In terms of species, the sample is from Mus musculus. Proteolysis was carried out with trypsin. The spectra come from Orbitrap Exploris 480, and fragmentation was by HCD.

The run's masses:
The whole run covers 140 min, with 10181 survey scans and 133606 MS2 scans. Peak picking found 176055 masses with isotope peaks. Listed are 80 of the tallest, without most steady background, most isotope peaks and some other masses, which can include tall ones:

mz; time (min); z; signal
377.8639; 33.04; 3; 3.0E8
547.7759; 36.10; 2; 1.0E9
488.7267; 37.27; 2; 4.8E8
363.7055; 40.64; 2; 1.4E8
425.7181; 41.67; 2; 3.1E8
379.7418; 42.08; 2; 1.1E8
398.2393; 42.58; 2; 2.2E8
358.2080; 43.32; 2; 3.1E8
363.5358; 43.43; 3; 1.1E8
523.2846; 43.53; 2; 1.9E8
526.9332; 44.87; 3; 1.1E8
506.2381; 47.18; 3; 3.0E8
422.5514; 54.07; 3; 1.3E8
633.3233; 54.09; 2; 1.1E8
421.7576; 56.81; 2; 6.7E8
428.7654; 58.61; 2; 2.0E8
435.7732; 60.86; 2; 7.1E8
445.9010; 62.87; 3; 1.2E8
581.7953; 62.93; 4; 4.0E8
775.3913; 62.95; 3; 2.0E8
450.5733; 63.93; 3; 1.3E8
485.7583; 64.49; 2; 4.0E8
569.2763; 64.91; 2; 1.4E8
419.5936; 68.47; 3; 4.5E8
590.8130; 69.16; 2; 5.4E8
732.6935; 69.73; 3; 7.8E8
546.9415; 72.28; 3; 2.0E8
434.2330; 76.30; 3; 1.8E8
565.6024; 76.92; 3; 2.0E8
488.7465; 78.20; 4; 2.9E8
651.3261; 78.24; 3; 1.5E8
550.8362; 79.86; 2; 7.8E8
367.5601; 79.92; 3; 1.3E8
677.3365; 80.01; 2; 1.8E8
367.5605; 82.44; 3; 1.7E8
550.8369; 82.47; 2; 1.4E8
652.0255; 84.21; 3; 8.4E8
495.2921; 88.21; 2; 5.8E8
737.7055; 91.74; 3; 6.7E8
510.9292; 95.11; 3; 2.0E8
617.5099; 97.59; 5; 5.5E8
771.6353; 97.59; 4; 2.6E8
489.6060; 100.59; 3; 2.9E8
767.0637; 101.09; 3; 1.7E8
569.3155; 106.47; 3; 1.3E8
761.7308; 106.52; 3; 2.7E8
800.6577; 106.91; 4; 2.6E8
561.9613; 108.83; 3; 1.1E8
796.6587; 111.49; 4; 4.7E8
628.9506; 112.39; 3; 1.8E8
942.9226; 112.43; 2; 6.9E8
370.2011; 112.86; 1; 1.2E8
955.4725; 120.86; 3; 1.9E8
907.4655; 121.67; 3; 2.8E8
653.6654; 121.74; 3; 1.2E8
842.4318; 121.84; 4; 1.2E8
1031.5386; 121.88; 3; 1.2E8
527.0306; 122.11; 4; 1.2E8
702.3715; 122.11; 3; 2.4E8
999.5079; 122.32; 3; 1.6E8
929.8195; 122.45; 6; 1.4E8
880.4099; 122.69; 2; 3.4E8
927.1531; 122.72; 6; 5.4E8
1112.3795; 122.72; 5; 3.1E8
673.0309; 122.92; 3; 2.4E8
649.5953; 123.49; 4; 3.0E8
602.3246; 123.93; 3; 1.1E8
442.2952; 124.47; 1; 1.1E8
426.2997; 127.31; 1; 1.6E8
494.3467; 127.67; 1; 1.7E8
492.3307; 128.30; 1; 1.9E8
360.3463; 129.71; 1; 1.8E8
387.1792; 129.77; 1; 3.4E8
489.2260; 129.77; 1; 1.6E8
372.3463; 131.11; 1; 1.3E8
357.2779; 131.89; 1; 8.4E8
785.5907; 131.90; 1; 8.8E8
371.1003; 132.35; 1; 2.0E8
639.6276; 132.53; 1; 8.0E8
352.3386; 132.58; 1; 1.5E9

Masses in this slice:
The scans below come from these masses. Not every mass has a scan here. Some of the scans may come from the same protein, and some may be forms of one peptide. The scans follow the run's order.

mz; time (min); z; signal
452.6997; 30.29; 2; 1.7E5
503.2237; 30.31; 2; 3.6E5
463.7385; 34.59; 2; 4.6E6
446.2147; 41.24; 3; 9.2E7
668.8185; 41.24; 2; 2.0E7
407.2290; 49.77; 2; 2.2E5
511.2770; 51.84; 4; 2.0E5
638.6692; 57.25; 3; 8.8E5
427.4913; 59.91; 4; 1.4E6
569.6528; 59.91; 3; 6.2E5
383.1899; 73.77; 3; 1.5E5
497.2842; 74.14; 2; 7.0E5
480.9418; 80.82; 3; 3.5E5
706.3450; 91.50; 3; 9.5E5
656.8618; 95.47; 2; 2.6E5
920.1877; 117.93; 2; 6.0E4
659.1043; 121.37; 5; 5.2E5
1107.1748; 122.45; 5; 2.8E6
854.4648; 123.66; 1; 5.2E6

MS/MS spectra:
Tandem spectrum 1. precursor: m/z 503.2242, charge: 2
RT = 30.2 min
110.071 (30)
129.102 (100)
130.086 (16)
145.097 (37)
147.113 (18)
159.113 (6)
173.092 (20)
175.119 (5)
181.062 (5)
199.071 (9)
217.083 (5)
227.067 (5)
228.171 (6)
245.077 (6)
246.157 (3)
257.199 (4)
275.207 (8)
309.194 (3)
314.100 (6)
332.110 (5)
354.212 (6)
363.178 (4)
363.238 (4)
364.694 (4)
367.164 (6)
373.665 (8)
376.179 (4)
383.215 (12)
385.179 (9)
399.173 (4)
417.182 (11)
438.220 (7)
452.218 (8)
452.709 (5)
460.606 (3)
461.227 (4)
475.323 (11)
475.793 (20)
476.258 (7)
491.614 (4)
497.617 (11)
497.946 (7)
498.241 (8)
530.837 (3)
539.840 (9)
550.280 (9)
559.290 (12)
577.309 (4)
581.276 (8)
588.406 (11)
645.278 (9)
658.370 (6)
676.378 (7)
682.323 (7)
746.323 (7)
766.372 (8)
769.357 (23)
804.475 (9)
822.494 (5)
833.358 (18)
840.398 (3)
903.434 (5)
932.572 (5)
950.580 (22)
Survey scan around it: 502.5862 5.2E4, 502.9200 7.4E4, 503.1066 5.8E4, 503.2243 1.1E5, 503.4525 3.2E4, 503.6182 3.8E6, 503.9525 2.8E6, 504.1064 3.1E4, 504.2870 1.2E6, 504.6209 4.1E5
Proposed peptide: TASTM[Oxidation]DHAR
Chance of being right: 99%
From: Myelin basic protein (Mbp, P04370)
Fragment matches: a2 145.097; imm. H 110.071; y7-64 769.357; b2 173.092; y7 833.358; y3 383.215; y7^2+ 417.182; y5 645.278; y4 498.241; y5-64 581.276; y6^2+ 373.665; y6 746.323; y6-64 682.323; y1 175.119; y2 246.157; y8-64 840.398

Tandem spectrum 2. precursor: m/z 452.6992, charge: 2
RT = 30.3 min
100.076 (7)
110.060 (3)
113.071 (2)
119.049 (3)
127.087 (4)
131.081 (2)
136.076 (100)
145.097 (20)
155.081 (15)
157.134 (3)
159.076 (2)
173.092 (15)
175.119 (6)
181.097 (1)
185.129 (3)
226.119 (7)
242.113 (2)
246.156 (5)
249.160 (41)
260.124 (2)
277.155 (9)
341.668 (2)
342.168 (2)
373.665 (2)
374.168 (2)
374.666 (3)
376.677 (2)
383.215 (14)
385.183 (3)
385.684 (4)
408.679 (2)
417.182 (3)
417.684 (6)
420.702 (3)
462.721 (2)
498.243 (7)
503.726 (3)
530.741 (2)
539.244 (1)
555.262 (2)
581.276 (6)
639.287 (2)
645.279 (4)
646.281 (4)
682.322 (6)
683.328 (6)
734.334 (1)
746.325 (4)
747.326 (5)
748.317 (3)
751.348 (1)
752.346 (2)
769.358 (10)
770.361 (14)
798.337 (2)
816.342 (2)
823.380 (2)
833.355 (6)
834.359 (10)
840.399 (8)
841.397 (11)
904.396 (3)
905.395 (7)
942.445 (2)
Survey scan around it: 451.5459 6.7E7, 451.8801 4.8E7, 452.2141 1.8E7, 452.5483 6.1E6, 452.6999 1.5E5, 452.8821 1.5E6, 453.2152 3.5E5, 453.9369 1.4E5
Relative to scan 1, the neutral mass is about 101.05 Da lighter. The two peak together, so the shorter may have broken off the longer in the ion source. Shared peaks include scan 1's y2, y3, y4, y5, y6, y6^2+, y7 and y7^2+.
Proposed peptide: ASTM[Oxidation]DHAR
Chance of being right: 90%
From: Myelin basic protein (Mbp, P04370)
Fragment matches: y3 383.215; y7-64 769.358; y4 498.243; y6-64 682.322; y7 833.355; y5-64 581.276; y1 175.119; y2 246.156; y6 746.325; y5 645.279; y7^2+ 417.182; precursor 904.396; precursor-64^2+ 420.702; y7-64^2+ 385.183; b2 159.076; b3-18 242.113; y6-64^2+ 341.668; b3 260.124; a2 131.081; y6^2+ 373.665

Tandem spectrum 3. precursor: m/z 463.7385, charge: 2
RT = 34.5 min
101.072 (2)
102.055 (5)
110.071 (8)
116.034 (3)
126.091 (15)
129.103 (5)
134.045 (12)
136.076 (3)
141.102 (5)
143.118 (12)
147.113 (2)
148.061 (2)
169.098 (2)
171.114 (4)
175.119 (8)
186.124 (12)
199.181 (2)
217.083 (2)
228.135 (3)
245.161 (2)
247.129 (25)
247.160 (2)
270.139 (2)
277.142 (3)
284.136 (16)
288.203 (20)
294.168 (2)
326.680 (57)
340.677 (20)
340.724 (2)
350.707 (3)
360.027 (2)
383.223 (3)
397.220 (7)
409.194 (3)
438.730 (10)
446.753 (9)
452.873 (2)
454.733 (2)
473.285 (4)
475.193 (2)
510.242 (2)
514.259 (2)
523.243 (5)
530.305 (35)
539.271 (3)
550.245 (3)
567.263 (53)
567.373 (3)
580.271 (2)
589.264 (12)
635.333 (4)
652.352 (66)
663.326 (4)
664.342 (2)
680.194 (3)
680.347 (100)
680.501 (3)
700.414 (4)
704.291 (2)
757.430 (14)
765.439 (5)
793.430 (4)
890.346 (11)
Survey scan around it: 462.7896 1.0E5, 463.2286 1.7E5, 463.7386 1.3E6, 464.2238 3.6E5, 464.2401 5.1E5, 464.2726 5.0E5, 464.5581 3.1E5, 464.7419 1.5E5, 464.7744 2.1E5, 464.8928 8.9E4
Proposed peptide: HRDTGILD
Chance of being right: 99%
From: Myelin basic protein (Mbp, P04370)
Fragment matches: b6 680.347; a6 652.352; b5 567.263; y2 247.129; b6^2+ 340.677; b5^2+ 284.136; y1 134.045; internal GI-28 143.118; imm. H 110.071; b7^2+ 397.220; a7 765.439; internal GI 171.114; b7 793.430; b6-17 663.326; a5 539.271; y1-18 116.034; b3 409.194; b2-17 277.142; b2 294.168; b4 510.242; internal DT 217.083; precursor-18^2+ 454.733

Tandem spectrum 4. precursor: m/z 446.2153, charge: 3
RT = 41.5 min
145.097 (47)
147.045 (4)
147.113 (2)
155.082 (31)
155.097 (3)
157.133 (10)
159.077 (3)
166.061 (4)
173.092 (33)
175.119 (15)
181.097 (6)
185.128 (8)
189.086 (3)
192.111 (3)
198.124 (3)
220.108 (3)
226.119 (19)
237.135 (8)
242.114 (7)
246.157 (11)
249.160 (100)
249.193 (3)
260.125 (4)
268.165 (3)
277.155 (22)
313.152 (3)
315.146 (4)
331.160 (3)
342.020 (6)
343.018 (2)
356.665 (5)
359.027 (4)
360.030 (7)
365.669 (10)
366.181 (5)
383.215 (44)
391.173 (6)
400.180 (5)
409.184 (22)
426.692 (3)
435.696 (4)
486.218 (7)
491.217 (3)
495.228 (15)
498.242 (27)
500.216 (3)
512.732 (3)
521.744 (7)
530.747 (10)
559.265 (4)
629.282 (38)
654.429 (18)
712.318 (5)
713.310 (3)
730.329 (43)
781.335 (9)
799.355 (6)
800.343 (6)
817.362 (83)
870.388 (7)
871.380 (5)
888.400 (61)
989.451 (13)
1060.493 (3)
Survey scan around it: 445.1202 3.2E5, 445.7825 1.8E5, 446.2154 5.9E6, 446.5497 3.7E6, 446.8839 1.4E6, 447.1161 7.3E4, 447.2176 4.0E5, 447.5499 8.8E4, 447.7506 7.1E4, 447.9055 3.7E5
Compared with scan 1, the neutral mass is about 331.19 Da heavier. Recurring here: that scan's y1, y2, y3 and y4.
Proposed peptide: YLATASTMDHAR
Chance of being right: 99%
From: Myelin basic protein (Mbp, P04370)
Fragment matches: a2 249.160; y7 817.362; y8 888.400; internal AT-28 145.097; y3 383.215; y6 730.329; y5 629.282; internal AT 173.092; internal AT-18 155.082; y4 498.242; y7^2+ 409.184; b2 277.155; y1 175.119; y9^2+ 495.228; y9 989.451; y2 246.157; y6^2+ 365.669; y10^2+ 530.747; internal LA-28 157.133; internal LA 185.128; y9-18^2+ 486.218; internal TAS-18 242.114; y8-18 870.388; y10-18^2+ 521.744; y7-17 800.343; y7-18 799.355; y6-18^2+ 356.665; y8-17 871.380; y7-18^2+ 400.180; y6-18 712.318; y5^2+ 315.146; y8-18^2+ 435.696; internal TAS 260.125; internal AS 159.077; y10 1060.493; y6-17 713.310; internal ST 189.086; internal ATAS 331.160; y3^2+ 192.111

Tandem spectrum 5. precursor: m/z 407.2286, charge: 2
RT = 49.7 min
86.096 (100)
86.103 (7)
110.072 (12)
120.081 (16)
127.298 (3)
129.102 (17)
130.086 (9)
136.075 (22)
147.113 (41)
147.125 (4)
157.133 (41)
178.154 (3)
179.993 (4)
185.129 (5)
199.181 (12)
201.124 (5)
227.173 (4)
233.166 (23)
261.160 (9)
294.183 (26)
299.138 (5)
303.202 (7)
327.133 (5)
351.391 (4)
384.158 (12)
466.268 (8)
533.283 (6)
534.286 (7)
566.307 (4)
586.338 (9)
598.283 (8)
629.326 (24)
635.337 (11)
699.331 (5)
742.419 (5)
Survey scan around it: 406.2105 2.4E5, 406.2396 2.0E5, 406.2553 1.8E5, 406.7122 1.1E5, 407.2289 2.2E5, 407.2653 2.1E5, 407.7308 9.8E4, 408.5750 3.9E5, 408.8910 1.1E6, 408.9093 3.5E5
Proposed peptide: AIYYGVK
Chance of being right: 99%
From: Interferon activated gene 207 (Ifi207, E9Q3L4)
Fragment matches: imm. L/I 86.096; y1 147.113; a2 157.133; y5 629.326; imm. Y 136.075; y1-18 129.102; internal YYG 384.158; y1-17 130.086; y4 466.268; y3 303.202; internal YY-28 299.138; b2 185.129; y6 742.419; internal YY 327.133

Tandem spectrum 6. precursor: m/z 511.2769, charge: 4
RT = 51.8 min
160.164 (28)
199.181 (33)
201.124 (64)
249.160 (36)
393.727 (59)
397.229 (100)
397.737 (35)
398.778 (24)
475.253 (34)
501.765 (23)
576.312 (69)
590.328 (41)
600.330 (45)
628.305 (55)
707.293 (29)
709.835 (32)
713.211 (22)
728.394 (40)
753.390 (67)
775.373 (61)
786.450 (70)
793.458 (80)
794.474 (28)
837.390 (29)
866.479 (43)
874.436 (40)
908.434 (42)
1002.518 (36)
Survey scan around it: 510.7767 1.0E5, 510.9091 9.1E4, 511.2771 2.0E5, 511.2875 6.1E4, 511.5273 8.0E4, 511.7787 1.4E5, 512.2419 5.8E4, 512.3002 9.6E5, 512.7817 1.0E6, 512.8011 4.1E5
Proposed peptide: KLTQEQAQLSEPLGTDRK
Chance of being right: 90%
From: Interferon activated gene 207 (Ifi207, E9Q3L4)
Fragment matches: y7 786.450; y5 576.312; b14-18^2+ 753.390; y7^2+ 393.727; b5 600.330; b6 728.394; y9 1002.518; y9^2+ 501.765

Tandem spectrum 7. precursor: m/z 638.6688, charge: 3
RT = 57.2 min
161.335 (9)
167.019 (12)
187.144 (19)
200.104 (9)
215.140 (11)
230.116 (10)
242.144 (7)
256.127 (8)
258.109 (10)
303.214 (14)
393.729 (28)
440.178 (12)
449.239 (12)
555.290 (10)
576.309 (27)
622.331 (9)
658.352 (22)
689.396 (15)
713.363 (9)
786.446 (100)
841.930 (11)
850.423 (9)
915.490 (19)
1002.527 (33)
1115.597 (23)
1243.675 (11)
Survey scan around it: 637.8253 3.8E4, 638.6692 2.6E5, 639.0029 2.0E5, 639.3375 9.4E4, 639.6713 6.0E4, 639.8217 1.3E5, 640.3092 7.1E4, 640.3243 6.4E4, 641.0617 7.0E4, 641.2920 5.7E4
Against scan 6, the neutral mass is about 128.09 Da lighter. Shared peaks include scan 6's y5, y7, y7^2+ and y9.
Proposed peptide: LTQEQAQLSEPLGTDRK
Chance of being right: 99%
From: Interferon activated gene 207 (Ifi207, E9Q3L4)
Fragment matches: y7 786.446; y9 1002.527; y7^2+ 393.729; y5 576.309; y10 1115.597; a2 187.144; y8 915.490; y6 689.396; y2 303.214; y8-18^2+ 449.239; y15-17^2+ 841.930; y11 1243.675; b2 215.140; internal QE 258.109; internal TQ 230.116; y15^2+ 850.423; y11^2+ 622.331; internal QA 200.104; y13-17^2+ 713.363

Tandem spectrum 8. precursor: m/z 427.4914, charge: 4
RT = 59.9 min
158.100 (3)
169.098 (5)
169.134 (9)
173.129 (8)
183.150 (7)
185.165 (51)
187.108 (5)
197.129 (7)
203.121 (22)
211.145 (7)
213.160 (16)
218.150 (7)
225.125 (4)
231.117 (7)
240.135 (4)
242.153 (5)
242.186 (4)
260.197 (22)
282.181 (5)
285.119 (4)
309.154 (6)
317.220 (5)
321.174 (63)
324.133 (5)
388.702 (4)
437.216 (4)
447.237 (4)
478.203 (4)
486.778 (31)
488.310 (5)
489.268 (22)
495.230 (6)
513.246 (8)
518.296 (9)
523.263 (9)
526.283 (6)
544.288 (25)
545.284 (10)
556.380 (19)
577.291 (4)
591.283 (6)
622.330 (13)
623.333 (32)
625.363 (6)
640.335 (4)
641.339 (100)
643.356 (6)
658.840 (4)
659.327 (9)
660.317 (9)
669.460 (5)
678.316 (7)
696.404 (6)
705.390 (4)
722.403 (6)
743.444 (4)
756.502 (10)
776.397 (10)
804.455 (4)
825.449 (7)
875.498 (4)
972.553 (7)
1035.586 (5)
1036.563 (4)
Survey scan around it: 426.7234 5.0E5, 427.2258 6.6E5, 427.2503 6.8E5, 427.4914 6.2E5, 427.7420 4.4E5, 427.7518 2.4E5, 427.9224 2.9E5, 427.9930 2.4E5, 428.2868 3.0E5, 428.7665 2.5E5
Proposed peptide: LQSSQKPLEAHLDLK
Chance of being right: 90%
From: Interferon activated gene 207 (Ifi207, E9Q3L4)
Fragment matches: y13^3+ 489.268; y2 260.197; y9^2+ 518.296; y7 825.449; y6 696.404; y5 625.363; y9 1035.586; y4 488.310; b2 242.153; y2-18 242.186; b2-17 225.125

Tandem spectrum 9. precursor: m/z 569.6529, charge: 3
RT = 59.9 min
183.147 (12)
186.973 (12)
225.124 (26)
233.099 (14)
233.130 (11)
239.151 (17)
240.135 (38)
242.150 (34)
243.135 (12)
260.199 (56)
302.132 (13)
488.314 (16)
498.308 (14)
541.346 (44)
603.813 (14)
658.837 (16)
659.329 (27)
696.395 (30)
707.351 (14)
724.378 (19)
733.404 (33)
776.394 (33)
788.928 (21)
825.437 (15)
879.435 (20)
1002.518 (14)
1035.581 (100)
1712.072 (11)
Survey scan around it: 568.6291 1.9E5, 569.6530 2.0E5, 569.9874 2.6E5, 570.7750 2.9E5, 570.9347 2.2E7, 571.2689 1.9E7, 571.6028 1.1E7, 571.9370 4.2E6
Same neutral mass as scan 8, at another charge and at about the same time. The peaks in common include that scan's b2, y2, y4, y6, y7 and y9.
Proposed peptide: LQSSQKPLEAHLDLK
Chance of being right: 90%
From: Interferon activated gene 207 (Ifi207, E9Q3L4)
Fragment matches: y9 1035.581; y2 260.199; b2 242.150; y13^2+ 733.404; y6 696.395; b2-17 225.124; y14-17^2+ 788.928; b13^2+ 724.378; y4 488.314; y7 825.437; internal LE 243.135

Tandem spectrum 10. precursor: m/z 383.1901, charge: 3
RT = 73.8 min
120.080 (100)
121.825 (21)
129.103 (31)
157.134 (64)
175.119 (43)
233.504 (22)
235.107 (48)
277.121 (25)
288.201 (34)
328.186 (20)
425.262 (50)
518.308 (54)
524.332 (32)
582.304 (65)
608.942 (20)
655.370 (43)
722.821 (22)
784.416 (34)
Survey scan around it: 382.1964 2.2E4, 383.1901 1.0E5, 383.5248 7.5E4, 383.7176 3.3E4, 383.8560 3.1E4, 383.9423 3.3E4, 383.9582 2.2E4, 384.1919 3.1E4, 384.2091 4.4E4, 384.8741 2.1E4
Proposed peptide: TDFEMVHLR
Chance of being right: 99%
From: Rab3 GTPase-activating protein catalytic subunit (Rab3gap1, Q80UJ7)
Fragment matches: imm. F 120.080; y3 425.262; y5 655.370; y1 175.119; y6 784.416; y2 288.201; y4 524.332; internal FE 277.121; y5^2+ 328.186

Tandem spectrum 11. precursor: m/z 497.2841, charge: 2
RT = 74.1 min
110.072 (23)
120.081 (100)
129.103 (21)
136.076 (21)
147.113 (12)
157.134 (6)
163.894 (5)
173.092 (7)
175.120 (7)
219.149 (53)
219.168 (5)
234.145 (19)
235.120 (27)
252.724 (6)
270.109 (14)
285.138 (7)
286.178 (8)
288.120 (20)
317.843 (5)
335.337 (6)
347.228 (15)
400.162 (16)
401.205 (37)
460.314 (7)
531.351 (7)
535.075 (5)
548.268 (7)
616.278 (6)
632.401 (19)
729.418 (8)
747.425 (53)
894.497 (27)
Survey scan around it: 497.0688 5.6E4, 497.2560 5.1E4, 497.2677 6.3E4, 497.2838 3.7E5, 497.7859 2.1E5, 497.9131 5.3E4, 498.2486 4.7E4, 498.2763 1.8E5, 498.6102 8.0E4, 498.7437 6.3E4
Proposed peptide: VFDTALISK
Chance of being right: 99%
From: Interferon activated gene 207 (Ifi207, E9Q3L4)
Fragment matches: imm. F 120.081; a2 219.149; y7 747.425; internal DTAL 401.205; y8 894.497; y1-18 129.103; internal DTA 288.120; y2 234.145; y6 632.401; y3 347.228; internal DTA-18 270.109; y1 147.113; internal TAL 286.178; y7-18 729.418; y4 460.314; internal TA 173.092; y5 531.351

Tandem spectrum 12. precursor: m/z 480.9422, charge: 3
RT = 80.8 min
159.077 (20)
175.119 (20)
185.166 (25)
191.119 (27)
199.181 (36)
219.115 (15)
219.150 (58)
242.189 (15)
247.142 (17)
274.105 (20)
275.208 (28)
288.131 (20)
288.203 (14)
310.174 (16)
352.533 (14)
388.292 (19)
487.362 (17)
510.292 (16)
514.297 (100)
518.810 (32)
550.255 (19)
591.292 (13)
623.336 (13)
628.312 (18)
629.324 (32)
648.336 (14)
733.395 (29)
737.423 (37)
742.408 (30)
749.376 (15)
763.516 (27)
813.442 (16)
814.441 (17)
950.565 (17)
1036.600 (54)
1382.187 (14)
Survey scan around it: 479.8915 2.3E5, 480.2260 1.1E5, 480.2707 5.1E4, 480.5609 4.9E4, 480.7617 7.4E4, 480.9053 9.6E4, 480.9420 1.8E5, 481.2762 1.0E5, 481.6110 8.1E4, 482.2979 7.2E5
Proposed peptide: GTFVSGEYLVIKK
Chance of being right: 99%
From: Interferon activated gene 207 (Ifi207, E9Q3L4)
Fragment matches: y9 1036.600; y9^2+ 518.810; y2 275.208; y6 763.516; b3-18 288.131; internal SGE 274.105; b2 159.077; y3 388.292; y4 487.362; y9-17^2+ 510.292

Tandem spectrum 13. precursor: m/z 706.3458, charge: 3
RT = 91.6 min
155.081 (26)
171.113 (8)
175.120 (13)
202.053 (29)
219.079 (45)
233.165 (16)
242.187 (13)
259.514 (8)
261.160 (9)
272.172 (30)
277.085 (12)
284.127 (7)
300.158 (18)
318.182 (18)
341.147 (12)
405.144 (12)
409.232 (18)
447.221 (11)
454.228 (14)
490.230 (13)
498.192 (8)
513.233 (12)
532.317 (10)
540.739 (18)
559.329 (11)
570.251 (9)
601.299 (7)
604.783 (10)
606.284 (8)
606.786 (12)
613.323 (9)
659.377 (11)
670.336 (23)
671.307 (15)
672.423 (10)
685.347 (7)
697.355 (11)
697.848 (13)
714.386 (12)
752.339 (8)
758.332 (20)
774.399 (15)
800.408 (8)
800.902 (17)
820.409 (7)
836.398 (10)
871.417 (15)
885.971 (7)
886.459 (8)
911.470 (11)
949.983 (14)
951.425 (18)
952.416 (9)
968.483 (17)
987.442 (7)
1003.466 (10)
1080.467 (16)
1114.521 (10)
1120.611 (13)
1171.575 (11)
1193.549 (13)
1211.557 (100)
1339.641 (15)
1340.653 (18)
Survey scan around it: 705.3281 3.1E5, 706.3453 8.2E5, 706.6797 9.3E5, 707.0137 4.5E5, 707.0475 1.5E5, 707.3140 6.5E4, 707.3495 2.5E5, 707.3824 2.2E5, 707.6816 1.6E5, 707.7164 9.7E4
Proposed peptide: AM[Oxidation]EGIFIKPGADLSTGHDEL
Chance of being right: 99%
From: Stromal cell-derived factor 2-like protein 1 (Sdf2l1, Q9ESP1)
Fragment matches: y12 1211.557; b2 219.079; b2-64 155.081; y13^2+ 670.336; y7 758.332; internal GIF 318.182; y13 13C 1340.653; internal EGI 300.158; y6 671.307; y8 871.417; y13 1339.641; b15^2+ 774.399; y18^2+ 949.983; y12-18 1193.549; b4 405.144; b4-64 341.147; b7-64 714.386; y4 513.233; y11 1114.521; y5 570.251; y15^2+ 800.408; y12^2+ 606.284; b6-64 601.299; b3-64 284.127

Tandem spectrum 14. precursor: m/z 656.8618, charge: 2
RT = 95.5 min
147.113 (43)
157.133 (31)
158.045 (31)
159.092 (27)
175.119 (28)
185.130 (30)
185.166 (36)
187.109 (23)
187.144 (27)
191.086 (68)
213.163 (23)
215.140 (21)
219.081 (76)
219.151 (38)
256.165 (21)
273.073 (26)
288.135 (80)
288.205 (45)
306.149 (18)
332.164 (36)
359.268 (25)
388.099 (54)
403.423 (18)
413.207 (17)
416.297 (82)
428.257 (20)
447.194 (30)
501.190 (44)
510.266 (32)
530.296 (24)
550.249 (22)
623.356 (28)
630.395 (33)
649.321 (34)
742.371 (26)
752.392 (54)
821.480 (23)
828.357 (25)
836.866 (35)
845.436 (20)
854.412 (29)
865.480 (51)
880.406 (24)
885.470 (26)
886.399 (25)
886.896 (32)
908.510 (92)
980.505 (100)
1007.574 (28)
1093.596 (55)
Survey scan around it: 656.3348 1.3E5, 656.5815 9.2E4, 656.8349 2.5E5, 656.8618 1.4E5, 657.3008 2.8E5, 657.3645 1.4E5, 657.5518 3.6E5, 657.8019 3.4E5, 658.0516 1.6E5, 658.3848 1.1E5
Against scan 12, this peptide measures about 128.10 Da lighter. Shifted by that mass: that scan's y2 to 147.113 (y1 here), y4 to 359.268 (y3 here), y9 to 908.510 (y8 here).
Proposed peptide: GTFVSGEYLVIK
Chance of being right: 85%
From: Interferon activated gene 207 (Ifi207, E9Q3L4)
Fragment matches: y8 908.510; b3-18 288.135; y1 147.113; y9 1007.574; y3 359.268; y7 821.480; b3 306.149
Probably co-isolated: M[Oxidation]ALDIEIATYR, charge 2, m/z 656.34; its peaks: y1 175.119; b2 219.081; b3 332.164; b4 447.194; y4 510.266; y5 623.356; y6 752.392; y7 865.480; y8 980.505; y9 1093.596

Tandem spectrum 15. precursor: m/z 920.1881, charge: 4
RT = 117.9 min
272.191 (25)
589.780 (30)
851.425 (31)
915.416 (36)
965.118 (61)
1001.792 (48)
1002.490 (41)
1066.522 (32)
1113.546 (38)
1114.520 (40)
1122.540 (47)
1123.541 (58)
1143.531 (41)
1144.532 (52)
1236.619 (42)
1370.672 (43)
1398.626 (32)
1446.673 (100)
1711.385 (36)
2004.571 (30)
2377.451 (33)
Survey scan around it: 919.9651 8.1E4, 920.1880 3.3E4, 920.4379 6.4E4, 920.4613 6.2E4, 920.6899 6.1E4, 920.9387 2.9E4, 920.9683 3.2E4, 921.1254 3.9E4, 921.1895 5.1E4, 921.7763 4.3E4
Proposed peptide: no peptide assigned

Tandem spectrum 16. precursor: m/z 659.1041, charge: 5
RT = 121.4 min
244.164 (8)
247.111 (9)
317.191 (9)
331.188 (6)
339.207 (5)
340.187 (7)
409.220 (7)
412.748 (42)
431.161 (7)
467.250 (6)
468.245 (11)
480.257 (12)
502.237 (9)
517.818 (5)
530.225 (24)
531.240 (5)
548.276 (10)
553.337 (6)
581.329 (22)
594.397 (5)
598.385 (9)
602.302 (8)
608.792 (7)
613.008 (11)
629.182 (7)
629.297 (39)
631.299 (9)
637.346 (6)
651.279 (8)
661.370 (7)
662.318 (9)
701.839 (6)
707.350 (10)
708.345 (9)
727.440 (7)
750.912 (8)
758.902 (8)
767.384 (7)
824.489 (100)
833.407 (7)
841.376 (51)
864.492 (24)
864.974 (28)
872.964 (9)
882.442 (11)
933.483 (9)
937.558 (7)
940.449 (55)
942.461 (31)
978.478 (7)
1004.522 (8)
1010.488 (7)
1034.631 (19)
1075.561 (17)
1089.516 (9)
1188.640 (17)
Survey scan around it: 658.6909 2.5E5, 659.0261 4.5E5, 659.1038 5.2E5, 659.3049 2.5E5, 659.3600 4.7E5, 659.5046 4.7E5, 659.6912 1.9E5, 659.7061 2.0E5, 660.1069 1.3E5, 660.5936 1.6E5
Proposed peptide: none found
Seems to contain ions of: VPDM[Oxidation]AVPDVPLPELQLPK, charge 3, m/z 658.69; its peaks: y2 244.164; b5 530.225; b6 629.297; y7 824.489; b8 841.376; b9 940.449; y9 1034.631

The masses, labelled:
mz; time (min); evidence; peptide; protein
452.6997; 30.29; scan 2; ASTM[Oxidation]DHAR; Mbp
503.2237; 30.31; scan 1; TASTM[Oxidation]DHAR; Mbp
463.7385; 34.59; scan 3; HRDTGILD; Mbp
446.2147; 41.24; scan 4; YLATASTMDHAR; Mbp
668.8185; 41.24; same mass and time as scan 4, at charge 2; YLATASTMDHAR; Mbp
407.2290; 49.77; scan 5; AIYYGVK; Ifi207
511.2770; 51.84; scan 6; KLTQEQAQLSEPLGTDRK; Ifi207
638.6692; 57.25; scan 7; LTQEQAQLSEPLGTDRK; Ifi207
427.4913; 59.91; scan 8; LQSSQKPLEAHLDLK; Ifi207
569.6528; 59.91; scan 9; LQSSQKPLEAHLDLK; Ifi207
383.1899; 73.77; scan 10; TDFEMVHLR; Rab3gap1
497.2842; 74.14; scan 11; VFDTALISK; Ifi207
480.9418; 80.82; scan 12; GTFVSGEYLVIKK; Ifi207
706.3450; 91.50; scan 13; AM[Oxidation]EGIFIKPGADLSTGHDEL; Sdf2l1
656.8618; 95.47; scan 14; GTFVSGEYLVIK; Ifi207
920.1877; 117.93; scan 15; unassigned; -
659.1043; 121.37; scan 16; unassigned; -
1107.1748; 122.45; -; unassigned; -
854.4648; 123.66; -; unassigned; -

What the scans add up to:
- Scans 1, 2, 3 and 4: 4 peptides of Myelin basic protein (Mbp, P04370). These scans cover residues 146-157 and 164-171 of its 250 residues.
- Scans 5, 6, 7, 8, 9, 11, 12 and 14: 7 peptides of Interferon activated gene 207 (Ifi207, E9Q3L4). These scans cover residues 177-194, 270-284, 829-837, 898-910 and 916-922 of its 978 residues.